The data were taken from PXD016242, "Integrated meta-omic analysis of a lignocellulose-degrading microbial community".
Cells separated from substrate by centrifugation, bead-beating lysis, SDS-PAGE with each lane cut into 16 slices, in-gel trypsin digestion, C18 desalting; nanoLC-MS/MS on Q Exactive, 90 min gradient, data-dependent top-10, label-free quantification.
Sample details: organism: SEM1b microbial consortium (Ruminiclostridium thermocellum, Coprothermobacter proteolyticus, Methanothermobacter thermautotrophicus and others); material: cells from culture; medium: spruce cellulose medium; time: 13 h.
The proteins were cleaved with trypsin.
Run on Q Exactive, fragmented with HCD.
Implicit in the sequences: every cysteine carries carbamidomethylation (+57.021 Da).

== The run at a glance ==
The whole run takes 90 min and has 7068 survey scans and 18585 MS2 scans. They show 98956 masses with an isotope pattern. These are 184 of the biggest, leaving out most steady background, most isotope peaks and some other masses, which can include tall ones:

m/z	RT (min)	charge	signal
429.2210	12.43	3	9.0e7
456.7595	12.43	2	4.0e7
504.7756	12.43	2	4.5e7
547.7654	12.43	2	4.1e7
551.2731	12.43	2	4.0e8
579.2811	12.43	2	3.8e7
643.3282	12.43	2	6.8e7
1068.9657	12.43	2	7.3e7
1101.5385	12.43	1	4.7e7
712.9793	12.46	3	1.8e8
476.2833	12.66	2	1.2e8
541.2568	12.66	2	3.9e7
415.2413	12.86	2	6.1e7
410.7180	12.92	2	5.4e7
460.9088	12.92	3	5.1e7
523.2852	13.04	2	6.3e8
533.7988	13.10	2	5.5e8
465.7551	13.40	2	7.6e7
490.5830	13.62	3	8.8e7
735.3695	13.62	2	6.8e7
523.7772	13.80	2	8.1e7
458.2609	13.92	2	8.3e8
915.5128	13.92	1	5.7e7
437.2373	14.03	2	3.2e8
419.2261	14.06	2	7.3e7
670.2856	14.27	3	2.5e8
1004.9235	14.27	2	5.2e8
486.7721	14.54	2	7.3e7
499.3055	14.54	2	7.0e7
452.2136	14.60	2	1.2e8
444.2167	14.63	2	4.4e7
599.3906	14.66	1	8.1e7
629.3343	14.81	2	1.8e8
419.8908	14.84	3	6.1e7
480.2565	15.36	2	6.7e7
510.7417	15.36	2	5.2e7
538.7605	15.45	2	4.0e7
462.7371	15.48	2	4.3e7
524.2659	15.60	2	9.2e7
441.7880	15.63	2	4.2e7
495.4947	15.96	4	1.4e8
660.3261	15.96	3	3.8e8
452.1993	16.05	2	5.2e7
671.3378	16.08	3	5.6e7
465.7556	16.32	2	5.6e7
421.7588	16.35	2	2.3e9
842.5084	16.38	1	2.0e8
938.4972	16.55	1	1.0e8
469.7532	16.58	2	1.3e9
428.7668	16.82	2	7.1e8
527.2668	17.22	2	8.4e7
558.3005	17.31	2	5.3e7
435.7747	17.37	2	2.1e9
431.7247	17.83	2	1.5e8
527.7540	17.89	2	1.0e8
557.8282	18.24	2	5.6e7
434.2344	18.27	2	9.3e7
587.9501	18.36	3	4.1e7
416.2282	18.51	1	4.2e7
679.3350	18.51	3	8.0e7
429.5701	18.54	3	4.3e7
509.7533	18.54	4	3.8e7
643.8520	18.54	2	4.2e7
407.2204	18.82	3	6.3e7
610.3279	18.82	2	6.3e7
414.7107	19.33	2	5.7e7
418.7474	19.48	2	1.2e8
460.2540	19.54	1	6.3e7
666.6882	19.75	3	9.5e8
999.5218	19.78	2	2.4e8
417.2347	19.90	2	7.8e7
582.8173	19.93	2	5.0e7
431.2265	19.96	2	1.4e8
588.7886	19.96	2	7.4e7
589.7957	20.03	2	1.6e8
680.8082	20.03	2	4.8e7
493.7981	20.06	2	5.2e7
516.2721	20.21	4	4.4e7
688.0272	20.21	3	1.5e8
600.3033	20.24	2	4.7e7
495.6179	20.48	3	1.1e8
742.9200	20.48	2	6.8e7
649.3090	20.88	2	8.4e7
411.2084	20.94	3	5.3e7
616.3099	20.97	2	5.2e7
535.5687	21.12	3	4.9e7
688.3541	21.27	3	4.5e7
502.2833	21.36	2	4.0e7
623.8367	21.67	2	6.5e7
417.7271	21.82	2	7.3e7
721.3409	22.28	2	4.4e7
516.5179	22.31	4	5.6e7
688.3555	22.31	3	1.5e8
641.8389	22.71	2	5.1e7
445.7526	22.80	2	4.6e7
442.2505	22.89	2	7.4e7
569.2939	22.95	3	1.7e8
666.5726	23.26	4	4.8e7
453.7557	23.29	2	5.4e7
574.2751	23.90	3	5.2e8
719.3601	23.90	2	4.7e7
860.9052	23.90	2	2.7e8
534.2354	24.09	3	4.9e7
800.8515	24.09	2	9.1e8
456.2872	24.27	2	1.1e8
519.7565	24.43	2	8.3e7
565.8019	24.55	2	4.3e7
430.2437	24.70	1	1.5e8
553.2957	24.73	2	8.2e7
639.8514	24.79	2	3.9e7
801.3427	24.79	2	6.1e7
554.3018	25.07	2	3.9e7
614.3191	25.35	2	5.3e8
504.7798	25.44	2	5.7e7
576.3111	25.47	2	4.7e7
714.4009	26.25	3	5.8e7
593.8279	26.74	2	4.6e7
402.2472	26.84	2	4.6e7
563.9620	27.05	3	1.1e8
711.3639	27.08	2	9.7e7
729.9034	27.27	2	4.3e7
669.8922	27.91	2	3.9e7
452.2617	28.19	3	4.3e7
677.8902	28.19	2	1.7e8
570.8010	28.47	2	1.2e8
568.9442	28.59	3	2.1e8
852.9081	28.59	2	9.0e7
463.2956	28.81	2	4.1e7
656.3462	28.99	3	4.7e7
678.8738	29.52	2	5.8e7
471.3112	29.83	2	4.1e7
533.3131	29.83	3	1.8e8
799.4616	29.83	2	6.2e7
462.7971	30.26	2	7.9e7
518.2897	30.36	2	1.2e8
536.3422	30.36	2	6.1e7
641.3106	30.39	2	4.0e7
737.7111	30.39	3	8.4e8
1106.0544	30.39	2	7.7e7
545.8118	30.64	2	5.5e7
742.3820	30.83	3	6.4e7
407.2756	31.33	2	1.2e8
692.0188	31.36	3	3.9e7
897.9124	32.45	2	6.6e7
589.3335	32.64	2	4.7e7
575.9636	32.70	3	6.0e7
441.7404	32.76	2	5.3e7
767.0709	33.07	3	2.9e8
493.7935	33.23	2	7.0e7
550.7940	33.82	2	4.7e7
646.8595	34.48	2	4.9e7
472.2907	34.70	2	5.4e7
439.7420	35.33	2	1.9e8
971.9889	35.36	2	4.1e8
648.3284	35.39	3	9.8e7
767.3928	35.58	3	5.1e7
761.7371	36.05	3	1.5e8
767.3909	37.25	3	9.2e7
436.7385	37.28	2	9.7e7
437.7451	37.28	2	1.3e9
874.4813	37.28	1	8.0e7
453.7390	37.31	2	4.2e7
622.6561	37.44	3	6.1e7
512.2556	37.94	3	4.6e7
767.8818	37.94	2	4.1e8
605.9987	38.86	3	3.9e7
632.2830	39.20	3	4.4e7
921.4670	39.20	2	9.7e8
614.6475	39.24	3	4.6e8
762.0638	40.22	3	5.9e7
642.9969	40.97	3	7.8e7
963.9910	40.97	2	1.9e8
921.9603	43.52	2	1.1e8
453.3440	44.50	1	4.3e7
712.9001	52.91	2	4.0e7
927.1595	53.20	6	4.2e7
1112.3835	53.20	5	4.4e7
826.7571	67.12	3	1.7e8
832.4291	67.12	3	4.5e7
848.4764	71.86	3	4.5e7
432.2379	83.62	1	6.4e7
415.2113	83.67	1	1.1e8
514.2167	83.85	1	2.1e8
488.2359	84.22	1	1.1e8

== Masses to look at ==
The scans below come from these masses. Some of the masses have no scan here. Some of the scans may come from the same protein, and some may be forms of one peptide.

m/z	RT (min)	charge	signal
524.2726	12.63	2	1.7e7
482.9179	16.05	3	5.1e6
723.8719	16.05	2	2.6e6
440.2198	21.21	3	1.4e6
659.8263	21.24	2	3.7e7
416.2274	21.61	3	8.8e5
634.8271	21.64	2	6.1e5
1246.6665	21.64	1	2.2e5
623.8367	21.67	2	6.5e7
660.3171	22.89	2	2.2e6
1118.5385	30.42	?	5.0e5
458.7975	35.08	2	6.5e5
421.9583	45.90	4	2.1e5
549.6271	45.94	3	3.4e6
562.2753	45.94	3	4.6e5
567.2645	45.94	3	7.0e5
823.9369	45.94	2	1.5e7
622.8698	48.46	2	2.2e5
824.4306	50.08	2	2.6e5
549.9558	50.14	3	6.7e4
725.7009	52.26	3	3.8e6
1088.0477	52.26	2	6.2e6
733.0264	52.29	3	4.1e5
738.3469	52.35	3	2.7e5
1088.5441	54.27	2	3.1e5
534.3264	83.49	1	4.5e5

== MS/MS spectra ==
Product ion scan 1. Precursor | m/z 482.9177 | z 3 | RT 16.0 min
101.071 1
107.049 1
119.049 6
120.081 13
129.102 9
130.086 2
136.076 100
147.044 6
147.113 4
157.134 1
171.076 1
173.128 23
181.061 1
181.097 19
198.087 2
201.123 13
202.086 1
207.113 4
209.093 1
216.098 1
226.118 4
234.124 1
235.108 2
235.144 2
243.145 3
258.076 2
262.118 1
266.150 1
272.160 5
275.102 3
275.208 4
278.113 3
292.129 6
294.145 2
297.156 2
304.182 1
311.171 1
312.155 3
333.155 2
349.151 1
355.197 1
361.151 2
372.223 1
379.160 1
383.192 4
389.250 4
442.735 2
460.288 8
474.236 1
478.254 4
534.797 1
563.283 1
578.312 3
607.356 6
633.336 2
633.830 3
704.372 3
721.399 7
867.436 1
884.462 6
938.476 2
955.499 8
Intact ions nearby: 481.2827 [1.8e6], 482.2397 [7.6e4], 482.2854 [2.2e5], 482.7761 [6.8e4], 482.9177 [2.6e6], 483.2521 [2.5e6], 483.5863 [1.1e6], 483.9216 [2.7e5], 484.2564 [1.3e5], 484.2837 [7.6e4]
Peptide: YQSLAYNFANKK [very strong, 99%]
Explained peaks:
  147.113 y_1
  275.208 y_2
  389.250 y_3
  460.288 y_4
  607.356 y_5
  304.182 y_5^2
  721.399 y_6
  884.462 y_7
  442.735 y_7^2
  955.499 y_8
  478.254 y_8^2
  534.797 y_9^2
  578.312 y_10^2
  292.129 b_2
  379.160 b_3
  563.283 b_5
  129.102 y_1-H2O
  130.086 y_1-NH3
  372.223 y_3-NH3
  704.372 y_6-NH3
  867.436 y_7-NH3
  938.476 y_8-NH3
  633.336 y_11-H2O^2
  633.830 y_11-NH3^2
  275.102 b_2-NH3
  361.151 b_3-H2O
  474.236 b_4-H2O
  173.128 int SL-CO
  198.087 int QS-H2O
  201.123 int SL
  207.113 int AY-CO
  216.098 int QS
  234.124 int NF-CO
  235.108 int AY
  243.145 int NK
  262.118 int NF
  272.160 int SLA
  278.113 int YN
  333.155 int NFA
  349.151 int AYN
  101.071 imm(Q)
  120.081 imm(F)
  136.076 imm(Y)

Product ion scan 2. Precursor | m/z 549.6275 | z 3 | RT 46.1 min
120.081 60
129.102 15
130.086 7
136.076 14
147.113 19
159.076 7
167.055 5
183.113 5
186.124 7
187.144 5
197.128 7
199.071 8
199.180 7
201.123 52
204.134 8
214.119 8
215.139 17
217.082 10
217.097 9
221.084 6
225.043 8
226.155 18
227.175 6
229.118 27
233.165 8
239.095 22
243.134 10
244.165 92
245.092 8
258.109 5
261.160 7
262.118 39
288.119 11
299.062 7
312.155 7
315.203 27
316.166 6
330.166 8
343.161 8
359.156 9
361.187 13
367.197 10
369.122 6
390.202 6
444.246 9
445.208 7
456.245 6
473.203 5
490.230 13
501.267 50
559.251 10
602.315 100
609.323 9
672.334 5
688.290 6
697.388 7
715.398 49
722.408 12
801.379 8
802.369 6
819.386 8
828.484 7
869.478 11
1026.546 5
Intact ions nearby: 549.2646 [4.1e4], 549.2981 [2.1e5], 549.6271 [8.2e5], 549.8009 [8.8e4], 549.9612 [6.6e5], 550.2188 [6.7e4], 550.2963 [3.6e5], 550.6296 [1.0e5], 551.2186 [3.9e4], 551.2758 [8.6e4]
Peptide: FNVELSEILTGEAPK [very strong, 99%]
Explained peaks:
  147.113 y_1
  244.165 y_2
  315.203 y_3
  444.246 y_4
  501.267 y_5
  602.315 y_6
  715.398 y_7
  828.484 y_8
  262.118 b_2
  361.187 b_3
  490.230 b_4
  819.386 b_7
  129.102 y_1-H2O
  130.086 y_1-NH3
  226.155 y_2-H2O
  697.388 y_7-H2O
  1026.546 y_10-H2O
  245.092 b_2-NH3
  473.203 b_4-NH3
  672.334 b_6-H2O
  801.379 b_7-H2O
  802.369 b_7-NH3
  159.076 int TG
  183.113 int LS-H2O
  186.124 int NV-CO
  187.144 int LT-CO
  197.128 int LT-H2O
  199.071 int SE-H2O
  199.180 int IL-CO
  201.123 int LS
  214.119 int NV
  215.139 int LT
  217.082 int SE
  227.175 int IL
  229.118 int VE
  243.134 int EL
  258.109 int GEA
  288.119 int TGE
  312.155 int ELS-H2O
  330.166 int ELS
  343.161 int NVE
  359.156 int TGEA
  456.245 int NVEL
  120.081 imm(F)

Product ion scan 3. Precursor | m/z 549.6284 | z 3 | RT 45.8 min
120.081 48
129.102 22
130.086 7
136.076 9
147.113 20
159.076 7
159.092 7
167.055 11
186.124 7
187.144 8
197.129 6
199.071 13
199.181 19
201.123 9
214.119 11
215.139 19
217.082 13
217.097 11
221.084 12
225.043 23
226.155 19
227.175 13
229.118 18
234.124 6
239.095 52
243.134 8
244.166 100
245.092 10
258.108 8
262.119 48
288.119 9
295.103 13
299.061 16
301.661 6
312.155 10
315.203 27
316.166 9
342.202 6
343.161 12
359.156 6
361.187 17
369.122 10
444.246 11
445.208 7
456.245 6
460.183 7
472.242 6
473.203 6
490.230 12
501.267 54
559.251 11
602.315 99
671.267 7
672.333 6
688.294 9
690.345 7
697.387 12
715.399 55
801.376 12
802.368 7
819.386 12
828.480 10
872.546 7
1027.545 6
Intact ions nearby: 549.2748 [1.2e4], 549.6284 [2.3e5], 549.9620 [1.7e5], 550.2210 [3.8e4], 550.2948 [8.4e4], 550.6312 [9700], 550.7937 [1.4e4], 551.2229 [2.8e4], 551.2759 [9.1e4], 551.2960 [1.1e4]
The same precursor as scan 2 and at about the same time. Recurring here: scan 2's y_1, y_2, y_3, y_4, y_5, y_6, y_7 and y_8.
Peptide: FNVELSEILTGEAPK [very strong, 99%]
Explained peaks:
  147.113 y_1
  244.166 y_2
  315.203 y_3
  444.246 y_4
  501.267 y_5
  602.315 y_6
  301.661 y_6^2
  715.399 y_7
  828.480 y_8
  262.119 b_2
  361.187 b_3
  490.230 b_4
  690.345 b_6
  819.386 b_7
  129.102 y_1-H2O
  130.086 y_1-NH3
  226.155 y_2-H2O
  697.387 y_7-H2O
  245.092 b_2-NH3
  473.203 b_4-NH3
  672.333 b_6-H2O
  801.376 b_7-H2O
  802.368 b_7-NH3
  1027.545 b_9-H2O
  234.124 a_2
  159.076 int TG
  186.124 int NV-CO
  187.144 int LT-CO
  197.129 int LT-H2O
  199.071 int SE-H2O
  199.181 int IL-CO
  201.123 int LS
  214.119 int NV
  215.139 int LT
  217.082 int SE
  227.175 int IL
  229.118 int VE
  243.134 int EL
  258.108 int GEA
  288.119 int TGE
  342.202 int VEL
  343.161 int NVE
  359.156 int TGEA
  456.245 int NVEL
  120.081 imm(F)

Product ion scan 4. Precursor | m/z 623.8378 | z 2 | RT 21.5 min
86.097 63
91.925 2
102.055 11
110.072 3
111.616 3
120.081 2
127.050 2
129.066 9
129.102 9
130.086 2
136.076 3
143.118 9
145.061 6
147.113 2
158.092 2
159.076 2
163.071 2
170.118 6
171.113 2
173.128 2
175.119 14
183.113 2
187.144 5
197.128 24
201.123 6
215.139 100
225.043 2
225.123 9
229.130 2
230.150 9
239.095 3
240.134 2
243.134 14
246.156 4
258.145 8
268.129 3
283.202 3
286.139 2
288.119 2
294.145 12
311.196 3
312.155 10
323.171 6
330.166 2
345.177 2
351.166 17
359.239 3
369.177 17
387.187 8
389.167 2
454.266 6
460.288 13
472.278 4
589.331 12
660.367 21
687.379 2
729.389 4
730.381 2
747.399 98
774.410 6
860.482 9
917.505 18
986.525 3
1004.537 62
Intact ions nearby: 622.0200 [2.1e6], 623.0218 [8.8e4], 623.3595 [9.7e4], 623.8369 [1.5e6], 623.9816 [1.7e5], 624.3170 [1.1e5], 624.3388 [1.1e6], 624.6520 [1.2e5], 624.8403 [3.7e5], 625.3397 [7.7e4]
Peptide: EISGISAETLAR [very strong, 99%]
Explained peaks:
  175.119 y_1
  246.156 y_2
  359.239 y_3
  460.288 y_4
  589.331 y_5
  660.367 y_6
  747.399 y_7
  860.482 y_8
  917.505 y_9
  1004.537 y_10
  243.134 b_2
  330.166 b_3
  387.187 b_4
  158.092 y_1-NH3
  229.130 y_2-NH3
  729.389 y_7-H2O
  986.525 y_10-H2O
  225.123 b_2-H2O
  312.155 b_3-H2O
  369.177 b_4-H2O
  102.055 a_1
  215.139 a_2
  127.050 int SG-H2O
  143.118 int GI-CO
  145.061 int SG
  159.076 int SA
  171.113 int GI
  173.128 int IS-CO
  183.113 int IS-H2O
  201.123 int IS
  240.134 int ISG-H2O
  258.145 int ISG
  288.119 int SAE
  345.177 int SGIS
  389.167 int SAET
  86.097 imm(L/I)

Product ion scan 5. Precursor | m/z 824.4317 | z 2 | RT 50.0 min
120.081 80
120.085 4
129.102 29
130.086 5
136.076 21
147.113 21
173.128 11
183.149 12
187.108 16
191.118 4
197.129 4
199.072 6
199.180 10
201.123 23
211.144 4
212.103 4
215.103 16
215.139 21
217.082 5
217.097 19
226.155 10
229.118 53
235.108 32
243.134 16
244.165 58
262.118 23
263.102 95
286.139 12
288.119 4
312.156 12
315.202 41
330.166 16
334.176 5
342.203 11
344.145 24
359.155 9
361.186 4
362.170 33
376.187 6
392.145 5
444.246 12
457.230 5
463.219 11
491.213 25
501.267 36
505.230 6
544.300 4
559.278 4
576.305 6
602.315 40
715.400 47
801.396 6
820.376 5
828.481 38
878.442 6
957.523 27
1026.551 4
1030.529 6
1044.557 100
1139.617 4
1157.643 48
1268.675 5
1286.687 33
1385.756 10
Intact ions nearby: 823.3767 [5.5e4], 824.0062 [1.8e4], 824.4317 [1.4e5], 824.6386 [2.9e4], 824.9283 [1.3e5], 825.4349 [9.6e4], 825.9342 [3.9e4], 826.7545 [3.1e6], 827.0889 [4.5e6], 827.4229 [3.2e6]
Against scan 3, this peptide measures about 0.99 Da heavier. Shared peaks include scan 3's y_1, y_2, y_3, y_4, y_5, y_6, y_7 and y_8. Shifted by that mass: scan 3's b_2 to 263.102, b_3 to 362.170, b_4 to 491.213, b_7 to 820.376.
Peptide: FN[Deamidated]VELSEILTGEAPK [very strong, 98%]
Explained peaks:
  147.113 y_1
  244.165 y_2
  315.202 y_3
  444.246 y_4
  501.267 y_5
  602.315 y_6
  715.400 y_7
  828.481 y_8
  957.523 y_9
  1044.557 y_10
  1157.643 y_11
  1286.687 y_12
  1385.756 y_13
  263.102 b_2
  362.170 b_3
  491.213 b_4
  820.376 b_7
  129.102 y_1-H2O
  130.086 y_1-NH3
  226.155 y_2-H2O
  1026.551 y_10-H2O
  1268.675 y_12-H2O
  235.108 a_2
  334.176 a_3
  463.219 a_4
  173.128 int LS-CO
  187.108 int N[Deamidated]V-CO
  197.129 int LT-H2O
  199.072 int SE-H2O
  201.123 int LS
  215.103 int N[Deamidated]V
  215.139 int LT
  217.082 int SE
  229.118 int VE
  243.134 int EL
  288.119 int TGE
  312.156 int ELS-H2O
  330.166 int ELS
  342.203 int VEL
  344.145 int N[Deamidated]VE
  359.155 int TGEA
  457.230 int N[Deamidated]VEL
  120.081 imm(F)

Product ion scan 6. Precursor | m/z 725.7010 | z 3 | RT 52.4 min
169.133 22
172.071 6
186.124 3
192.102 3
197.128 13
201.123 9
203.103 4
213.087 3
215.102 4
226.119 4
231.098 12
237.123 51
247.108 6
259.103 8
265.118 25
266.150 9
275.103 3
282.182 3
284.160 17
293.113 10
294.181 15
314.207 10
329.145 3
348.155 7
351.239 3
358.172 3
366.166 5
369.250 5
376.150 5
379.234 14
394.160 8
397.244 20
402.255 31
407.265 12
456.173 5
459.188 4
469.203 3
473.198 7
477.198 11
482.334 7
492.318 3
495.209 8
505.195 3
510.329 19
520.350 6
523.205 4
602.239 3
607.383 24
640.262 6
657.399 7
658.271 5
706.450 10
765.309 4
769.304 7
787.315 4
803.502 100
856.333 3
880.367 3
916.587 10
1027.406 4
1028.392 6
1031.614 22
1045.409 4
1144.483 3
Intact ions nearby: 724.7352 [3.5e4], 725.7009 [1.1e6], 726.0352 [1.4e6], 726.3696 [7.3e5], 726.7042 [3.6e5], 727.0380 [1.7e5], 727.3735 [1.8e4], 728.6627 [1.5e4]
Peptide: TYTEYESGNVDIPVSLLFK [very strong, 99%]
Explained peaks:
  294.181 y_2
  407.265 y_3
  520.350 y_4
  607.383 y_5
  706.450 y_6
  803.502 y_7
  402.255 y_7^2
  916.587 y_8
  1031.614 y_9
  265.118 b_2
  366.166 b_3
  495.209 b_4
  658.271 b_5
  787.315 b_6
  1045.409 b_9
  1144.483 b_10
  247.108 b_2-H2O
  348.155 b_3-H2O
  477.198 b_4-H2O
  640.262 b_5-H2O
  769.304 b_6-H2O
  856.333 b_7-H2O
  1027.406 b_9-H2O
  1028.392 b_9-NH3
  237.123 a_2
  169.133 int PV-CO
  172.071 int GN
  197.128 int PV
  201.123 int SL
  203.103 int TE-CO
  213.087 int TE-H2O
  215.102 int VD
  231.098 int TE
  259.103 int SGN
  266.150 int PVS-H2O
  275.103 int EY-H2O
  284.160 int PVS
  293.113 int EY
  314.207 int SLL
  329.145 int NVD
  358.172 int SGNV
  376.150 int YTE-H2O
  394.160 int YTE
  397.244 int IPVS
  510.329 int PVSLL
  523.205 int TEYE
  657.399 int PVSLLF

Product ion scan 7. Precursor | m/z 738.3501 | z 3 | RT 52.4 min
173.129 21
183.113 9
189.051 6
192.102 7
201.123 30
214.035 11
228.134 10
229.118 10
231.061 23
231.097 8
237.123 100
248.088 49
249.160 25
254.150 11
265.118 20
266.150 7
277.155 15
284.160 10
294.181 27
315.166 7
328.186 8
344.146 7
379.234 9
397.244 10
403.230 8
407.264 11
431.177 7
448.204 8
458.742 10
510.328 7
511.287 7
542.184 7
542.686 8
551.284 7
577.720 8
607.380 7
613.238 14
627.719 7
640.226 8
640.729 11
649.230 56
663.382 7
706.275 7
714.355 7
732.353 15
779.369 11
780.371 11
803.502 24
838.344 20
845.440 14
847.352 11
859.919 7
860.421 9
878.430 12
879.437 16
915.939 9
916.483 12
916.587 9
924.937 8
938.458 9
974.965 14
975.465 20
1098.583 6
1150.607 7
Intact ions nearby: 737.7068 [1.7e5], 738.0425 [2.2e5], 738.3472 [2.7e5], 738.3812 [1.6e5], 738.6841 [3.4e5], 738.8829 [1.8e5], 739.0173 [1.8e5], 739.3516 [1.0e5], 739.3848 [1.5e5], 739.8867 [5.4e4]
Peptide: TYTEYESGNVDIPVSLLFK plus a calcium ion in place of two protons (+37.947 Da), site not determined [weak, 40%]
Explained peaks:
  294.181 y_2
  407.264 y_3
  607.380 y_5
  803.502 y_7
  916.587 y_8
  859.919 y_15^2
  974.965 y_17^2
  265.118 b_2
  277.155 y_2-NH3
  1150.607 y_10-H2O
  237.123 a_2
  266.150 int PVS-H2O
  284.160 int PVS
  397.244 int IPVS
  510.328 int PVSLL
  860.421 y_15^2 M+1
  975.465 y_17^2 M+1

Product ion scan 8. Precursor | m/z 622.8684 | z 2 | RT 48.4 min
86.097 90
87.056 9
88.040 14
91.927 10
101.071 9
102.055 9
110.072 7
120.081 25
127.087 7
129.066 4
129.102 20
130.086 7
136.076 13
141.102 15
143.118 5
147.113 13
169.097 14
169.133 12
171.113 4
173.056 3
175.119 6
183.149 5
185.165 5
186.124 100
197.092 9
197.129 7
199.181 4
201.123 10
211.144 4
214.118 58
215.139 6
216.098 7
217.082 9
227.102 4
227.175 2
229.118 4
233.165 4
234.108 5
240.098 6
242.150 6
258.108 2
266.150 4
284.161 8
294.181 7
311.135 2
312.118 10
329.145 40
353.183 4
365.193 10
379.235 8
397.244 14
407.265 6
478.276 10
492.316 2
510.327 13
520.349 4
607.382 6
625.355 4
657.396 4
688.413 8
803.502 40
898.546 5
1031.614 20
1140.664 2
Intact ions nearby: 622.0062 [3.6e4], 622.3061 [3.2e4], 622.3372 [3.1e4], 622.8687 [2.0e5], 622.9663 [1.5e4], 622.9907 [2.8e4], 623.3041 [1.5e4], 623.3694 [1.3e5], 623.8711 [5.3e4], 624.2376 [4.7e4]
Against scan 6, this peptide measures about 930.36 Da lighter. The peaks in common include scan 6's y_2, y_3, y_4, y_5, y_7 and y_9. Moved by the same mass: scan 6's b_10 to 214.118 (b_2 here).
Peptide: NVDIPVSLLFK [very strong, 99%]
Explained peaks:
  147.113 y_1
  294.181 y_2
  407.265 y_3
  520.349 y_4
  607.382 y_5
  803.502 y_7
  1031.614 y_9
  214.118 b_2
  329.145 b_3
  129.102 y_1-H2O
  130.086 y_1-NH3
  197.092 b_2-NH3
  311.135 b_3-H2O
  312.118 b_3-NH3
  87.056 a_1
  186.124 a_2
  169.133 int PV-CO
  183.149 int IP-CO
  197.129 int PV
  199.181 int LL-CO
  201.123 int SL
  211.144 int IP
  227.175 int LL
  229.118 int DI
  266.150 int PVS-H2O
  284.161 int PVS
  397.244 int IPVS
  510.327 int PVSLL
  657.396 int PVSLLF
  86.097 imm(L/I)
  88.040 imm(D)
  120.081 imm(F)

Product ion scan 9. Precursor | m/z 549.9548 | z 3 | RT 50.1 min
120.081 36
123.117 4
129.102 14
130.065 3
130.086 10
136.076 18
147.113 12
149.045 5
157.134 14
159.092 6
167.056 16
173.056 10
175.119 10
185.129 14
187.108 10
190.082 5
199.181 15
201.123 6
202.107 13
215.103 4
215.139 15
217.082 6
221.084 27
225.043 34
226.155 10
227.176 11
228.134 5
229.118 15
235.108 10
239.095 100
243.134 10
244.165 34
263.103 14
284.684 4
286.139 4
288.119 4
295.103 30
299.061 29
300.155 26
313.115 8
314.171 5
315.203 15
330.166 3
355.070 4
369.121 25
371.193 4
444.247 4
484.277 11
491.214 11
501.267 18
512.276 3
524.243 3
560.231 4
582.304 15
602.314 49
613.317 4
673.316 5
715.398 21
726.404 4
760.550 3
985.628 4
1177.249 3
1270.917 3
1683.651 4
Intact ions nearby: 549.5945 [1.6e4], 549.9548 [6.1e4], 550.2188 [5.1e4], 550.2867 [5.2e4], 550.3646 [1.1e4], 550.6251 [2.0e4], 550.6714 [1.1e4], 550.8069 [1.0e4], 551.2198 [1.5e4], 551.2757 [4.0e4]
The same neutral mass as scan 5, at another charge and at about the same time. Recurring here: that scan's b_4, y_1, y_2, y_3, y_4, y_5, y_6 and y_7.
Peptide: FN[Deamidated]VELSEILTGEAPK [very strong, 98%]
Explained peaks:
  147.113 y_1
  244.165 y_2
  315.203 y_3
  444.247 y_4
  501.267 y_5
  602.314 y_6
  715.398 y_7
  263.103 b_2
  491.214 b_4
  129.102 y_1-H2O
  130.086 y_1-NH3
  226.155 y_2-H2O
  673.316 b_6-H2O
  235.108 a_2
  288.119 int TGE
  330.166 int ELS
  120.081 imm(F)

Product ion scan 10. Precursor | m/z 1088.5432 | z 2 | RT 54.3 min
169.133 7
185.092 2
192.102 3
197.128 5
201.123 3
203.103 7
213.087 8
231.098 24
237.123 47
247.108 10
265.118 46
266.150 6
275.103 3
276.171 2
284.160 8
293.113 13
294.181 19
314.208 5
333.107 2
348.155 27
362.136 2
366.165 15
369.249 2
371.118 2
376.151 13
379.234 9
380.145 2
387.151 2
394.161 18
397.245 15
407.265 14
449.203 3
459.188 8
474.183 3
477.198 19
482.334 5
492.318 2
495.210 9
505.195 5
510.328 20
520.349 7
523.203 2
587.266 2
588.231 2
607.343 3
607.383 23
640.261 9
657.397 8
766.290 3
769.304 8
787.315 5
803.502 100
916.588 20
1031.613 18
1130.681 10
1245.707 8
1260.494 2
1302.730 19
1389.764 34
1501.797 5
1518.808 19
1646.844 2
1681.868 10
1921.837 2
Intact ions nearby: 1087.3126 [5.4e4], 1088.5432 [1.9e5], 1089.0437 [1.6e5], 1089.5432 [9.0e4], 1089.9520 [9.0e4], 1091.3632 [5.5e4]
Relative to scan 6, this peptide measures about 0.99 Da heavier. The peaks in common include scan 6's b_6, y_2, y_3, y_4, y_5, y_7, y_8 and y_9.
Peptide: TYTEYESGN[Deamidated]VDIPVSLLFK [very strong, 99%]
Explained peaks:
  294.181 y_2
  407.265 y_3
  520.349 y_4
  607.383 y_5
  803.502 y_7
  916.588 y_8
  1031.613 y_9
  1130.681 y_10
  1245.707 y_11
  1302.730 y_12
  1389.764 y_13
  1518.808 y_14
  1681.868 y_15
  265.118 b_2
  366.165 b_3
  495.210 b_4
  787.315 b_6
  1260.494 b_11
  276.171 y_2-H2O
  247.108 b_2-H2O
  348.155 b_3-H2O
  477.198 b_4-H2O
  640.261 b_5-H2O
  769.304 b_6-H2O
  237.123 a_2
  169.133 int PV-CO
  197.128 int PV
  201.123 int SL
  203.103 int TE-CO
  213.087 int TE-H2O
  231.098 int TE
  266.150 int PVS-H2O
  275.103 int EY-H2O
  284.160 int PVS
  293.113 int EY
  314.208 int SLL
  362.136 int YES-H2O
  376.151 int YTE-H2O
  380.145 int YES
  387.151 int GN[Deamidated]VD
  394.161 int YTE
  397.245 int IPVS
  510.328 int PVSLL
  523.203 int TEYE
  657.397 int PVSLLF

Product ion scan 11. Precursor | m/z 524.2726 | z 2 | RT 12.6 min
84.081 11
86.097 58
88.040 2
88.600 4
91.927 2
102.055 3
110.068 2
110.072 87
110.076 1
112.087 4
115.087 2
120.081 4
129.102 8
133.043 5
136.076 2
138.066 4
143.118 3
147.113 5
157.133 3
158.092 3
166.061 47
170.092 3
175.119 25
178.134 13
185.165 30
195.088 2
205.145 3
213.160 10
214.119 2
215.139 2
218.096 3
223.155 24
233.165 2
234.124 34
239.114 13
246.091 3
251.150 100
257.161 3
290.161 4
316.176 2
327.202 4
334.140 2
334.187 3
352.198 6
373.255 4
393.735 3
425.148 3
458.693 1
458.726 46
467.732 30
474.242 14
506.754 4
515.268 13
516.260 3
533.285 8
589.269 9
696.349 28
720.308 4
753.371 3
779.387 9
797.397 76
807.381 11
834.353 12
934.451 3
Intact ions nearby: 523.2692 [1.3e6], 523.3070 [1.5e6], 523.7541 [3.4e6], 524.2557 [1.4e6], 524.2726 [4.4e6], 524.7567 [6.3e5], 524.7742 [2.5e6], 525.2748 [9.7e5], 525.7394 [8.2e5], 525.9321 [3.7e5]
Peptide: LHTYCVVR [very strong, 99%]
Explained peaks:
  175.119 y_1
  373.255 y_3
  533.285 y_4
  696.349 y_5
  797.397 y_6
  934.451 y_7
  467.732 y_7^2
  251.150 b_2
  352.198 b_3
  158.092 y_1-NH3
  257.161 y_2-NH3
  516.260 y_4-NH3
  779.387 y_6-H2O
  458.726 y_7-H2O^2
  334.187 b_3-H2O
  223.155 a_2
  239.114 int HT
  425.148 int TYC
  86.097 imm(L/I)
  110.072 imm(H)
  112.087 imm(R-NH3)
  133.043 imm(C(cam))
  136.076 imm(Y)

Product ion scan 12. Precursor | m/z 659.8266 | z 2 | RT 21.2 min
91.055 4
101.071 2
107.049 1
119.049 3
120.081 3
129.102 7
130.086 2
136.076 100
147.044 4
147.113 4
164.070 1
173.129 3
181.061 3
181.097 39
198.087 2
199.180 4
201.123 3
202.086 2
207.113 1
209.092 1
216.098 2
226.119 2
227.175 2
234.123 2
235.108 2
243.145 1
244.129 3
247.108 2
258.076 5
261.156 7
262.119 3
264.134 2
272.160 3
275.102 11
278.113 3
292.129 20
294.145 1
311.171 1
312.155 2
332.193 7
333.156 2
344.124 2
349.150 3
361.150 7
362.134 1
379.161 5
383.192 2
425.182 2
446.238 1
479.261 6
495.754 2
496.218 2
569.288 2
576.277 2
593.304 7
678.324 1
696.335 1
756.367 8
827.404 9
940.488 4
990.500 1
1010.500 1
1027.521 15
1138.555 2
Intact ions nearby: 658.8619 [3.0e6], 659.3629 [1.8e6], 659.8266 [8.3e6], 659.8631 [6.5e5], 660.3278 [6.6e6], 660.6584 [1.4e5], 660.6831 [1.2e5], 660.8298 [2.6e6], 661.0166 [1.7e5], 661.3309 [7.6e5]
Compared with scan 1, this peptide measures about 128.09 Da lighter. Shared peaks include that scan's b_2, b_3 and y_1. Moved by the same mass: scan 1's y_3 to 261.156 (y_2 here), y_4 to 332.193 (y_3 here), y_5 to 479.261 (y_4 here), y_6 to 593.304 (y_5 here), y_7 to 756.367 (y_6 here).
Peptide: YQSLAYNFANK [very strong, 99%]
Explained peaks:
  147.113 y_1
  261.156 y_2
  332.193 y_3
  479.261 y_4
  593.304 y_5
  756.367 y_6
  827.404 y_7
  940.488 y_8
  1027.521 y_9
  292.129 b_2
  379.161 b_3
  129.102 y_1-H2O
  130.086 y_1-NH3
  243.145 y_2-H2O
  244.129 y_2-NH3
  576.277 y_5-NH3
  1010.500 y_9-NH3
  1138.555 y_10-NH3
  569.288 y_10-H2O^2
  275.102 b_2-NH3
  361.150 b_3-H2O
  362.134 b_3-NH3
  264.134 a_2
  173.129 int SL-CO
  198.087 int QS-H2O
  201.123 int SL
  207.113 int AY-CO
  216.098 int QS
  234.123 int NF-CO
  235.108 int AY
  262.119 int NF
  272.160 int SLA
  278.113 int YN
  333.156 int NFA
  349.150 int AYN
  425.182 int YNF
  496.218 int AYNF
  101.071 imm(Q)
  120.081 imm(F)
  136.076 imm(Y)

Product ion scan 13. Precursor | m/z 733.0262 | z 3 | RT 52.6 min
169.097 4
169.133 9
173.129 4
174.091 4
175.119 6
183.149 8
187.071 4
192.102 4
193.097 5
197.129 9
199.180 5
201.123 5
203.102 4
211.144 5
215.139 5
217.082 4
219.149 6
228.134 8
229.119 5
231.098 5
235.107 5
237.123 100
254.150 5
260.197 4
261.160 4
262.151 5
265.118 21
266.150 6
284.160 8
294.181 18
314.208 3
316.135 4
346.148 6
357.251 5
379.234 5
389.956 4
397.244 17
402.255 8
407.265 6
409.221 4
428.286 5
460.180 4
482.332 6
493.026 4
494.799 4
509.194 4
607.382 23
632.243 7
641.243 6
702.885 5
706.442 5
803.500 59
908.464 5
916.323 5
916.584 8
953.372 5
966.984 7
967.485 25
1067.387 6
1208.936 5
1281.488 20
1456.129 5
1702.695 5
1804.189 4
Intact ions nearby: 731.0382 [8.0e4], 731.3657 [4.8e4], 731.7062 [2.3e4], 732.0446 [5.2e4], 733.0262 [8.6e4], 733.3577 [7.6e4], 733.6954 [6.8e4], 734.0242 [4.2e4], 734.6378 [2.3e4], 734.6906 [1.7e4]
Peptide: TYTEYESGNVDIPVSLLFK, carrying a sodium ion in place of a proton (+21.982 Da) at an undetermined site [weak, 40%]
Explained peaks:
  294.181 y_2
  407.265 y_3
  607.382 y_5
  706.442 y_6
  803.500 y_7
  402.255 y_7^2
  916.584 y_8
  966.984 y_17^2
  265.118 b_2
  1067.387 b_9
  1281.488 b_11
  237.123 a_2
  169.133 int PV-CO
  173.129 int SL-CO
  183.149 int IP-CO
  197.129 int PV
  201.123 int SL
  211.144 int IP
  217.082 int ES
  229.119 int DI
  261.160 int LF
  266.150 int PVS-H2O
  284.160 int PVS
  314.208 int SLL
  397.244 int IPVS

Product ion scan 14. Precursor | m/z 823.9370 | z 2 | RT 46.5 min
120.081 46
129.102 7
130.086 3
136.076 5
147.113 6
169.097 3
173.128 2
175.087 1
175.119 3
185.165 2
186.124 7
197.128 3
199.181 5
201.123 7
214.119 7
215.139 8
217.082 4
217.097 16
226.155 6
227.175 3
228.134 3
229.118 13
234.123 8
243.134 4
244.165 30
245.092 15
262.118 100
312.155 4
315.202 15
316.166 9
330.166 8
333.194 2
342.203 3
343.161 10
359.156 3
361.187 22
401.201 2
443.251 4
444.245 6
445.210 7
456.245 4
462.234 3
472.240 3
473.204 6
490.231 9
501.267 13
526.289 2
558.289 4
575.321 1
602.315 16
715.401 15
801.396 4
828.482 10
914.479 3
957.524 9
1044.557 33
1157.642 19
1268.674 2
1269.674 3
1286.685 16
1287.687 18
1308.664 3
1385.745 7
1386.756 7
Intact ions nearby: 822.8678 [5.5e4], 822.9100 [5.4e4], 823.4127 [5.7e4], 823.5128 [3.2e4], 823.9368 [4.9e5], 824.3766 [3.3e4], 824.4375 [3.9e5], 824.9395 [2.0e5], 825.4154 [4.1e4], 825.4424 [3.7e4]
Same neutral mass as scan 2, at another charge and at about the same time. The peaks in common include scan 2's y_1, y_2, y_3, y_4, y_5, y_6, y_7 and y_8.
Peptide: FNVELSEILTGEAPK [very strong, 99%]
Explained peaks:
  147.113 y_1
  244.165 y_2
  315.202 y_3
  444.245 y_4
  501.267 y_5
  602.315 y_6
  715.401 y_7
  828.482 y_8
  957.524 y_9
  1044.557 y_10
  1157.642 y_11
  1286.685 y_12
  1385.745 y_13
  262.118 b_2
  361.187 b_3
  490.231 b_4
  129.102 y_1-H2O
  130.086 y_1-NH3
  226.155 y_2-H2O
  1268.674 y_12-H2O
  245.092 b_2-NH3
  473.204 b_4-NH3
  234.123 a_2
  333.194 a_3
  462.234 a_4
  169.097 int AP
  173.128 int LS-CO
  186.124 int NV-CO
  197.128 int LT-H2O
  199.181 int IL-CO
  201.123 int LS
  214.119 int NV
  215.139 int LT
  217.082 int SE
  227.175 int IL
  229.118 int VE
  243.134 int EL
  312.155 int ELS-H2O
  330.166 int ELS
  342.203 int VEL
  343.161 int NVE
  359.156 int TGEA
  401.201 int LTGE
  443.251 int LSEI
  456.245 int NVEL
  120.081 imm(F)
  1269.674 y_12-H2O M+1
  1287.687 y_12 M+1
  1386.756 y_13 M+1

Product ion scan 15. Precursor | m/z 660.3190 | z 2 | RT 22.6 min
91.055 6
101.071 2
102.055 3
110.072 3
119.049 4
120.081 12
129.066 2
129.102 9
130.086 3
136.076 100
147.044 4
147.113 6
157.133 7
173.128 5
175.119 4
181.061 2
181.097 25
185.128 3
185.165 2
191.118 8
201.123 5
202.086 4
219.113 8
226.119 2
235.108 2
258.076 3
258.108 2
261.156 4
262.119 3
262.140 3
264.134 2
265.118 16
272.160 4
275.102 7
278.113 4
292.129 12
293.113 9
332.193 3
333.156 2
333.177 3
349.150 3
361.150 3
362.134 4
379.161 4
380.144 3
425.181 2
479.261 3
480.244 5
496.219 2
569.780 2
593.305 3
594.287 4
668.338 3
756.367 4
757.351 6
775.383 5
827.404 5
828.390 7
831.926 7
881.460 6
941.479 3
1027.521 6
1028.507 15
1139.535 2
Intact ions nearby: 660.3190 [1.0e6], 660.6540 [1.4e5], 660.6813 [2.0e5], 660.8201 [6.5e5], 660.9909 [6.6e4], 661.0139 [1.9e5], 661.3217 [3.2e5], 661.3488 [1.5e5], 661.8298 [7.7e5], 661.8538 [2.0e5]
Compared with scan 12, the neutral mass is about 0.98 Da heavier. The peaks in common include scan 12's b_2, b_3 and y_1. Shifted by that mass: that scan's y_2 to 262.140, y_3 to 333.177, y_4 to 480.244, y_5 to 594.287, y_6 to 757.351.
Peptide: YQSLAYNFAN[Deamidated]K [weak, 50%]; YQSLAYN[Deamidated]FANK [weak, 40%]
The doubt is over which residue is modified.
Explained peaks (top candidate):
  147.113 y_1
  262.140 y_2
  333.177 y_3
  480.244 y_4
  594.287 y_5
  757.351 y_6
  828.390 y_7
  941.479 y_8
  1028.507 y_9
  292.129 b_2
  379.161 b_3
  129.102 y_1-H2O
  130.086 y_1-NH3
  1139.535 y_10-NH3
  569.780 y_10-H2O^2
  275.102 b_2-NH3
  361.150 b_3-H2O
  362.134 b_3-NH3
  264.134 a_2
  157.133 int LA-CO
  173.128 int SL-CO
  185.128 int LA
  191.118 int FA-CO
  201.123 int SL
  219.113 int FA
  235.108 int AY
  262.119 int NF
  272.160 int SLA
  278.113 int YN
  333.156 int NFA
  349.150 int AYN
  425.181 int YNF
  496.219 int AYNF
  101.071 imm(Q)
  120.081 imm(F)
  136.076 imm(Y)

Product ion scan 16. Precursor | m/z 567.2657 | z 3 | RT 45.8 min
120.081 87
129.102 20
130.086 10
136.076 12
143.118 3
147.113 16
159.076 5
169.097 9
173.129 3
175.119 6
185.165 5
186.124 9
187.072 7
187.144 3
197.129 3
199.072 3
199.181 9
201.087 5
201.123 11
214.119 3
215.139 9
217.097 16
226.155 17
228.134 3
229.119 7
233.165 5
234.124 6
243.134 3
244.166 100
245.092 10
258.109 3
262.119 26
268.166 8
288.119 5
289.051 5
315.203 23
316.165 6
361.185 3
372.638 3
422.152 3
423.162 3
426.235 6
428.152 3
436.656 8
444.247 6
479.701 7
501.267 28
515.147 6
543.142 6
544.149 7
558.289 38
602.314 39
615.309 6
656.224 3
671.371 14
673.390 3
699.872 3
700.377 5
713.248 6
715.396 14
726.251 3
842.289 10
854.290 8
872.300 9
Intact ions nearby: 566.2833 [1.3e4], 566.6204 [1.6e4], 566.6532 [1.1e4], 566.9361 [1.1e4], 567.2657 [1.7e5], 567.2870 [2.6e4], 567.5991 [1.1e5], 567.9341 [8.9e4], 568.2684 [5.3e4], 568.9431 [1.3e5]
Compared with scan 3, this peptide measures about 52.91 Da heavier. The peaks in common include that scan's b_3, y_1, y_2, y_3, y_4, y_5, y_6 and y_7. Moved by the same mass: that scan's b_4 to 543.142, b_7 to 872.300.
Peptide: FNVELSEILTGEAPK with an iron(III) ion in place of three protons (+52.911 Da) (unlocalised) [strong, 90%]
Explained peaks:
  147.113 y_1
  244.166 y_2
  315.203 y_3
  444.247 y_4
  501.267 y_5
  602.314 y_6
  715.396 y_7
  262.119 b_2
  361.185 b_3
  543.142 b_4
  656.224 b_5
  872.300 b_7
  129.102 y_1-H2O
  130.086 y_1-NH3
  226.155 y_2-H2O
  426.235 y_4-H2O
  245.092 b_2-NH3
  854.290 b_7-H2O
  234.124 a_2
  515.147 a_4
  159.076 int TG
  169.097 int AP
  173.129 int LS-CO
  186.124 int NV-CO
  187.072 int GE
  187.144 int LT-CO
  197.129 int LT-H2O
  201.087 int EA
  201.123 int LS
  214.119 int NV
  215.139 int LT
  243.134 int EI
  258.109 int GEA
  288.119 int TGE
  120.081 imm(F)

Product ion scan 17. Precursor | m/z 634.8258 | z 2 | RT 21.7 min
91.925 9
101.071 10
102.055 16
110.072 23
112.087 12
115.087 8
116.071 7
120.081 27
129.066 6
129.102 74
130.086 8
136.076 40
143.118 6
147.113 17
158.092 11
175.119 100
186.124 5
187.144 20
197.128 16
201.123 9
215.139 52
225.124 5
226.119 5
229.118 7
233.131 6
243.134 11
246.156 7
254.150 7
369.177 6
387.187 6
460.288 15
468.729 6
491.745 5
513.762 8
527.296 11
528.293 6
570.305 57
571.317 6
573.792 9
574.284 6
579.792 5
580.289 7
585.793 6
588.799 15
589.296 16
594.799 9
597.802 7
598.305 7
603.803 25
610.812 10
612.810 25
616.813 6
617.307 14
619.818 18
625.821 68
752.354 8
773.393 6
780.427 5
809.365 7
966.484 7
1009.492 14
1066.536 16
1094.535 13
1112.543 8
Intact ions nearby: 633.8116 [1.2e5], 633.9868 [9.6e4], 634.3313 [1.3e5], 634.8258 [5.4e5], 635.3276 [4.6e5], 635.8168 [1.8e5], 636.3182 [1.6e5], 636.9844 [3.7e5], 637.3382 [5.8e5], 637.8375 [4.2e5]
Against scan 4, this peptide measures about 21.98 Da heavier. Shared peaks include scan 4's b_2, b_4, y_1, y_2 and y_4.
Peptide: EISGISAETLAR with a sodium ion in place of a proton (+21.982 Da) (unlocalised) [strong, 90%]
Explained peaks:
  175.119 y_1
  246.156 y_2
  460.288 y_4
  513.762 y_10^2
  570.305 y_11^2
  243.134 b_2
  387.187 b_4
  809.365 b_8
  1094.535 b_11
  158.092 y_1-NH3
  752.354 y_7-NH3
  1009.492 y_10-NH3
  225.124 b_2-H2O
  369.177 b_4-H2O
  102.055 a_1
  215.139 a_2
  1066.536 a_11
  625.821 p-H2O^2
  201.123 int IS
  112.087 imm(R-NH3)

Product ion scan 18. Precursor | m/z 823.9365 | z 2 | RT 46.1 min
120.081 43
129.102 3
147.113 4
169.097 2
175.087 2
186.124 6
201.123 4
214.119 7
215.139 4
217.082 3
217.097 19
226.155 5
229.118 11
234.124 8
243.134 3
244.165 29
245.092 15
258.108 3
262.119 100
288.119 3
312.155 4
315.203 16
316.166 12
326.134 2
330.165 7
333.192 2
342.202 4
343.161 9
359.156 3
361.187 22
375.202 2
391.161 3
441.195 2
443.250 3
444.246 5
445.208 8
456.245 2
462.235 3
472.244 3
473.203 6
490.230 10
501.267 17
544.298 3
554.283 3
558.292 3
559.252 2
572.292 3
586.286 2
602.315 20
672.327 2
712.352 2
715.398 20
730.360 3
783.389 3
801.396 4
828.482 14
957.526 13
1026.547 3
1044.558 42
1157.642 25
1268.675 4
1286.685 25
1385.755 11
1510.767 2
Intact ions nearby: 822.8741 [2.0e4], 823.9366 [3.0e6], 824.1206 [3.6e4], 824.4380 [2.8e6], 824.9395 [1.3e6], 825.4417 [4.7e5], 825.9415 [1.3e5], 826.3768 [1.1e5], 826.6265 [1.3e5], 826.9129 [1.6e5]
The same precursor as scan 14 and at about the same time. The peaks in common include that scan's y_6, y_7, y_8, y_9, y_10, y_11, y_12 and y_13.
Peptide: FNVELSEILTGEAPK [very strong, 99%]
Explained peaks:
  147.113 y_1
  244.165 y_2
  315.203 y_3
  444.246 y_4
  501.267 y_5
  602.315 y_6
  715.398 y_7
  828.482 y_8
  957.526 y_9
  1044.558 y_10
  1157.642 y_11
  1286.685 y_12
  1385.755 y_13
  262.119 b_2
  361.187 b_3
  490.230 b_4
  129.102 y_1-H2O
  226.155 y_2-H2O
  1026.547 y_10-H2O
  1268.675 y_12-H2O
  245.092 b_2-NH3
  473.203 b_4-NH3
  586.286 b_5-NH3
  234.124 a_2
  333.192 a_3
  462.235 a_4
  169.097 int AP
  186.124 int NV-CO
  201.123 int LS
  214.119 int NV
  215.139 int LT
  217.082 int SE
  229.118 int VE
  243.134 int EL
  258.108 int GEA
  288.119 int TGE
  312.155 int ELS-H2O
  330.165 int ELS
  342.202 int VEL
  343.161 int NVE
  359.156 int TGEA
  443.250 int LSEI
  456.245 int NVEL
  120.081 imm(F)

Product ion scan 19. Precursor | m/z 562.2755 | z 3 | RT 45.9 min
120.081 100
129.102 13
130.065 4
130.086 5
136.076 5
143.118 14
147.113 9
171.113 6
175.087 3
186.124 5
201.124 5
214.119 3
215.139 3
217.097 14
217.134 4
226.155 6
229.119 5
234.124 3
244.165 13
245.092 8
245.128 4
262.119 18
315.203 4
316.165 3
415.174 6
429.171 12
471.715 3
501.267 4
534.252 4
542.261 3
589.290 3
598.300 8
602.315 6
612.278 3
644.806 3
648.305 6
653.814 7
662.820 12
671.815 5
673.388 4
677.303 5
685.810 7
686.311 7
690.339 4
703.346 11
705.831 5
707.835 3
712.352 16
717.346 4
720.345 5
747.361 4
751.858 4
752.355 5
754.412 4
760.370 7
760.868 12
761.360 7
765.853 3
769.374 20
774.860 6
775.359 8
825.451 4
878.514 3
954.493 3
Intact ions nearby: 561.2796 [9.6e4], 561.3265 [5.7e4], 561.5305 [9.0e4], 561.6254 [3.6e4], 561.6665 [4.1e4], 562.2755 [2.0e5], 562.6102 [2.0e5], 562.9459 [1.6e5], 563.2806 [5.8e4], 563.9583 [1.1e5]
Against scan 3, this peptide measures about 37.94 Da heavier. Shared peaks include that scan's b_2, b_6, y_1, y_2, y_3, y_5 and y_6.
Peptide: FNVELSEILTGEAPK with a calcium ion in place of two protons (+37.947 Da) (unlocalised) [strong, 90%]
Explained peaks:
  147.113 y_1
  244.165 y_2
  315.203 y_3
  501.267 y_5
  602.315 y_6
  598.300 y_11^2
  662.820 y_12^2
  712.352 y_13^2
  769.374 y_14^2
  262.119 b_2
  690.339 b_6
  129.102 y_1-H2O
  130.086 y_1-NH3
  226.155 y_2-H2O
  589.290 y_11-H2O^2
  653.814 y_12-H2O^2
  703.346 y_13-H2O^2
  760.370 y_14-H2O^2
  760.868 y_14-NH3^2
  245.092 b_2-NH3
  234.124 a_2
  186.124 int NV-CO
  201.124 int LS
  214.119 int NV
  215.139 int LT
  229.119 int VE
  120.081 imm(F)

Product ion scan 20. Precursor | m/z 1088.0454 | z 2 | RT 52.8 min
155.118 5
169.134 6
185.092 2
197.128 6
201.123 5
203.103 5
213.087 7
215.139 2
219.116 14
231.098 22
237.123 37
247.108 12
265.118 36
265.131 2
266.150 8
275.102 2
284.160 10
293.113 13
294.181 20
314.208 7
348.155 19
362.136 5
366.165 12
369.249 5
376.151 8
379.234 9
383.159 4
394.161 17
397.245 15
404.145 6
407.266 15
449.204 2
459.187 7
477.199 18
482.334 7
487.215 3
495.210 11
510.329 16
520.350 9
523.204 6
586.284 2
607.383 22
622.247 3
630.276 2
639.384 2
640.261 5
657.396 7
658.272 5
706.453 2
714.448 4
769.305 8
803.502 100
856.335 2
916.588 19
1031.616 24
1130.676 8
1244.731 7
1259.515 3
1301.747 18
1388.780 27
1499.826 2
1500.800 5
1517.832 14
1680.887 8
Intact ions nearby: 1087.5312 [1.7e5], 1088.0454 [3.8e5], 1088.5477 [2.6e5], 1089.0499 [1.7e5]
Same neutral mass as scan 6, at another charge and at about the same time. The peaks in common include that scan's y_2, y_3, y_4, y_5, y_6, y_7, y_8 and y_9.
Peptide: TYTEYESGNVDIPVSLLFK [very strong, 99%]
Explained peaks:
  294.181 y_2
  407.266 y_3
  520.350 y_4
  607.383 y_5
  706.453 y_6
  803.502 y_7
  916.588 y_8
  1031.616 y_9
  1130.676 y_10
  1244.731 y_11
  1301.747 y_12
  1388.780 y_13
  1517.832 y_14
  1680.887 y_15
  265.118 b_2
  366.165 b_3
  495.210 b_4
  658.272 b_5
  1259.515 b_11
  1499.826 y_14-H2O
  1500.800 y_14-NH3
  247.108 b_2-H2O
  348.155 b_3-H2O
  477.199 b_4-H2O
  640.261 b_5-H2O
  769.305 b_6-H2O
  856.335 b_7-H2O
  237.123 a_2
  630.276 a_5
  169.134 int PV-CO
  197.128 int PV
  201.123 int SL
  203.103 int TE-CO
  213.087 int TE-H2O
  231.098 int TE
  266.150 int PVS-H2O
  275.102 int EY-H2O
  284.160 int PVS
  293.113 int EY
  314.208 int SLL
  376.151 int YTE-H2O
  394.161 int YTE
  397.245 int IPVS
  510.329 int PVSLL
  523.204 int TEYE
  657.396 int PVSLLF

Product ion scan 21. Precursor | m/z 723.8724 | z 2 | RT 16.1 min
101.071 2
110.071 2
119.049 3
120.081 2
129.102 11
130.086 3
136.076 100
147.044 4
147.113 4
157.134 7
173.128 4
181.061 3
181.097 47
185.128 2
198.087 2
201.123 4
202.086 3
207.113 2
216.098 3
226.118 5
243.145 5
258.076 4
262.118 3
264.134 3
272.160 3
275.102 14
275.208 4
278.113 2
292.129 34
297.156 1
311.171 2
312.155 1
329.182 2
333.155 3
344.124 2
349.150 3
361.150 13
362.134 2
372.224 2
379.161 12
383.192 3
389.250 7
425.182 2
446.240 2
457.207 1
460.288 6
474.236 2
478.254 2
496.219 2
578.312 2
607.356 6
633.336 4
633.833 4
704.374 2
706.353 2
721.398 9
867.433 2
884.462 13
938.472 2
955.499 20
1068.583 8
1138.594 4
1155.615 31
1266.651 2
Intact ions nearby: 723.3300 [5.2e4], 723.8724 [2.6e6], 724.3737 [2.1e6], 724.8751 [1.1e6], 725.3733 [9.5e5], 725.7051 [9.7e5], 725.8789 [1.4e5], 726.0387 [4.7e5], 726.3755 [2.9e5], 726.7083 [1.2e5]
Same neutral mass as scan 1, at another charge and at about the same time. The peaks in common include that scan's y_3, y_4, y_5, y_6, y_7, y_8, y_8^2 and y_10^2.
Peptide: YQSLAYNFANKK [very strong, 99%]
Explained peaks:
  147.113 y_1
  275.208 y_2
  389.250 y_3
  460.288 y_4
  607.356 y_5
  721.398 y_6
  884.462 y_7
  955.499 y_8
  478.254 y_8^2
  1068.583 y_9
  1155.615 y_10
  578.312 y_10^2
  292.129 b_2
  379.161 b_3
  129.102 y_1-H2O
  130.086 y_1-NH3
  372.224 y_3-NH3
  704.374 y_6-NH3
  867.433 y_7-NH3
  938.472 y_8-NH3
  1138.594 y_10-NH3
  1266.651 y_11-NH3
  633.336 y_11-H2O^2
  633.833 y_11-NH3^2
  275.102 b_2-NH3
  361.150 b_3-H2O
  362.134 b_3-NH3
  474.236 b_4-H2O
  264.134 a_2
  157.134 int LA-CO
  173.128 int SL-CO
  185.128 int LA
  198.087 int QS-H2O
  201.123 int SL
  216.098 int QS
  243.145 int NK
  262.118 int NF
  272.160 int SLA
  278.113 int YN
  311.171 int QSL-H2O
  329.182 int QSL
  333.155 int NFA
  349.150 int AYN
  425.182 int YNF
  496.219 int AYNF
  101.071 imm(Q)
  120.081 imm(F)
  136.076 imm(Y)

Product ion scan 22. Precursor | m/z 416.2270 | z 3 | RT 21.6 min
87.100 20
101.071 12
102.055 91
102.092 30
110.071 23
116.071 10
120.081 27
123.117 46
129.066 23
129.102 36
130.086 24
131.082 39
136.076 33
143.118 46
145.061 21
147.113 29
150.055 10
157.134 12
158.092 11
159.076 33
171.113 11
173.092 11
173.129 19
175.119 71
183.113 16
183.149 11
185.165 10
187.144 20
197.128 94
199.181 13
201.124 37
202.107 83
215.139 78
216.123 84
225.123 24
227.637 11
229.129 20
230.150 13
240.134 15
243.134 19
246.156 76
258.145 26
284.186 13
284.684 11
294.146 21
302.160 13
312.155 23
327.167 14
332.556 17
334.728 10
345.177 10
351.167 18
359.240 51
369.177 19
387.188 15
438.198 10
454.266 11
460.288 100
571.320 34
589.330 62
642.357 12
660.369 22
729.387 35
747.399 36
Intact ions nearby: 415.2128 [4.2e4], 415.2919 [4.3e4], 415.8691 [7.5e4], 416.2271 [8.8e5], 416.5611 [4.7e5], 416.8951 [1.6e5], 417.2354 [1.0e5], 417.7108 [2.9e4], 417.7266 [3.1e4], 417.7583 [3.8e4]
Same neutral mass as scan 4, in a different charge state and at about the same time. Recurring here: that scan's b_4, y_1, y_2, y_3, y_4, y_5, y_6 and y_7.
Peptide: EISGISAETLAR [very strong, 99%]
Explained peaks:
  175.119 y_1
  246.156 y_2
  359.240 y_3
  460.288 y_4
  589.330 y_5
  660.369 y_6
  747.399 y_7
  243.134 b_2
  387.188 b_4
  158.092 y_1-NH3
  229.129 y_2-NH3
  571.320 y_5-H2O
  642.357 y_6-H2O
  729.387 y_7-H2O
  225.123 b_2-H2O
  312.155 b_3-H2O
  369.177 b_4-H2O
  102.055 a_1
  215.139 a_2
  131.082 int SA-CO
  143.118 int GI-CO
  145.061 int SG
  159.076 int SA
  171.113 int GI
  173.129 int IS-CO
  183.113 int IS-H2O
  201.124 int IS
  240.134 int ISG-H2O
  258.145 int ISG
  345.177 int SGIS

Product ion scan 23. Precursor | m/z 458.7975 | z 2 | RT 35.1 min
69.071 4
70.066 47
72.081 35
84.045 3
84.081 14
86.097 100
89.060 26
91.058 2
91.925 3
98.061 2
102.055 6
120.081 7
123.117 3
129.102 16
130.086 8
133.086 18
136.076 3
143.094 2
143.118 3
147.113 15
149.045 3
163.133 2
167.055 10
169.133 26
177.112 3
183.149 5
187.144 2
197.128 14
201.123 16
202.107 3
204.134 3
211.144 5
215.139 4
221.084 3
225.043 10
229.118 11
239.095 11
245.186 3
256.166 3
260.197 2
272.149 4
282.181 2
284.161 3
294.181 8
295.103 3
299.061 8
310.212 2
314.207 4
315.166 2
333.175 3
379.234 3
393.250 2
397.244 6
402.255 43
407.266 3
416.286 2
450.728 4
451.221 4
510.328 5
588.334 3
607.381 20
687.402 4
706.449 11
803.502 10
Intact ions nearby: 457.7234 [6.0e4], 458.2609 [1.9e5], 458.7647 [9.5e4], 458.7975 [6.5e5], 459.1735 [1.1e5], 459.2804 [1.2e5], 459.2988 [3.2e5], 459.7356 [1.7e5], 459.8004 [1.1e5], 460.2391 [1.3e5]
Relative to scan 8, the neutral mass is about 328.14 Da lighter. Shared peaks include scan 8's y_1, y_2, y_3, y_5 and y_7.
Peptide: IPVSLLFK [very strong, 99%]
Explained peaks:
  147.113 y_1
  294.181 y_2
  407.266 y_3
  607.381 y_5
  706.449 y_6
  803.502 y_7
  402.255 y_7^2
  211.144 b_2
  310.212 b_3
  397.244 b_4
  510.328 b_5
  129.102 y_1-H2O
  130.086 y_1-NH3
  393.250 y_7-H2O^2
  379.234 b_4-H2O
  183.149 a_2
  169.133 int PV-CO
  197.128 int PV
  201.123 int SL
  284.161 int PVS
  314.207 int SLL
  70.066 imm(P)
  72.081 imm(V)
  84.081 imm(K-NH3)
  86.097 imm(L/I)
  120.081 imm(F)

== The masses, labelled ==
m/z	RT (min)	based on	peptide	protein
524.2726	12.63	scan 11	LHTYCVVR	Cupin 2 conserved barrel domain protein (A3DCV9)
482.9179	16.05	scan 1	YQSLAYNFANKK	Cupin 2 conserved barrel domain protein (A3DCV9)
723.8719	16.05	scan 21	YQSLAYNFANKK	Cupin 2 conserved barrel domain protein (A3DCV9)
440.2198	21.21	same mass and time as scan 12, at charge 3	YQSLAYNFANK	Cupin 2 conserved barrel domain protein (A3DCV9)
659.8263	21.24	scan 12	YQSLAYNFANK	Cupin 2 conserved barrel domain protein (A3DCV9)
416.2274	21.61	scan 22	EISGISAETLAR	Cupin 2 conserved barrel domain protein (A3DCV9)
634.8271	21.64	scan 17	EISGISAETLAR, carrying a sodium ion in place of a proton (+21.982 Da) at an undetermined site	Cupin 2 conserved barrel domain protein (A3DCV9)
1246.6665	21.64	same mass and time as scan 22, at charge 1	EISGISAETLAR	Cupin 2 conserved barrel domain protein (A3DCV9)
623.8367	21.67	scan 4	EISGISAETLAR	Cupin 2 conserved barrel domain protein (A3DCV9)
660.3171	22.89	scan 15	YQSLAYNFAN[Deamidated]K (site uncertain)	Cupin 2 conserved barrel domain protein (A3DCV9)
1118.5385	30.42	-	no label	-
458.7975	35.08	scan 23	IPVSLLFK	Cupin 2 conserved barrel domain protein (A3DCV9)
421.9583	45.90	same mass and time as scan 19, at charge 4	FNVELSEILTGEAPK and a calcium ion in place of two protons (+37.947 Da), position not fixed by the fragments	Cupin 2 conserved barrel domain protein (A3DCV9)
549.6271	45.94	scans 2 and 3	FNVELSEILTGEAPK	Cupin 2 conserved barrel domain protein (A3DCV9)
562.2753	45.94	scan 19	FNVELSEILTGEAPK, carrying a calcium ion in place of two protons (+37.947 Da) at an undetermined site	Cupin 2 conserved barrel domain protein (A3DCV9)
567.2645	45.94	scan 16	FNVELSEILTGEAPK and an iron(III) ion in place of three protons (+52.911 Da), position not fixed by the fragments	Cupin 2 conserved barrel domain protein (A3DCV9)
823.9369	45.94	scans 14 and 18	FNVELSEILTGEAPK	Cupin 2 conserved barrel domain protein (A3DCV9)
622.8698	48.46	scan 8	NVDIPVSLLFK	Cupin 2 conserved barrel domain protein (A3DCV9)
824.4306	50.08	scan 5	FN[Deamidated]VELSEILTGEAPK	Cupin 2 conserved barrel domain protein (A3DCV9)
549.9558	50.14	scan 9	FN[Deamidated]VELSEILTGEAPK	Cupin 2 conserved barrel domain protein (A3DCV9)
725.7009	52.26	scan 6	TYTEYESGNVDIPVSLLFK	Cupin 2 conserved barrel domain protein (A3DCV9)
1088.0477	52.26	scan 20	TYTEYESGNVDIPVSLLFK	Cupin 2 conserved barrel domain protein (A3DCV9)
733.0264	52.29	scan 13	TYTEYESGNVDIPVSLLFK and a sodium ion in place of a proton (+21.982 Da), position not fixed by the fragments (only a guess)	Cupin 2 conserved barrel domain protein (A3DCV9), if the peptide is right
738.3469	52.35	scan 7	TYTEYESGNVDIPVSLLFK with a calcium ion in place of two protons (+37.947 Da); the site is not settled (only a guess)	Cupin 2 conserved barrel domain protein (A3DCV9), if the peptide is right
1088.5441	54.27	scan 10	TYTEYESGN[Deamidated]VDIPVSLLFK	Cupin 2 conserved barrel domain protein (A3DCV9)
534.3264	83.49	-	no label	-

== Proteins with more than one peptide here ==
- Scans 1, 2, 3, 4, 5, 6, 8, 9, 10, 11, 12, 14, 15, 16, 17, 18, 19, 20, 21, 22 and 23: 8 peptides of Cupin 2 conserved barrel domain protein (Cthe_0552, A3DCV9, Acetivibrio thermocellus). These scans cover residues 17-28, 36-54, 59-81 and 96-107 of its 183 residues. Scans 7 and 13 may belong here too.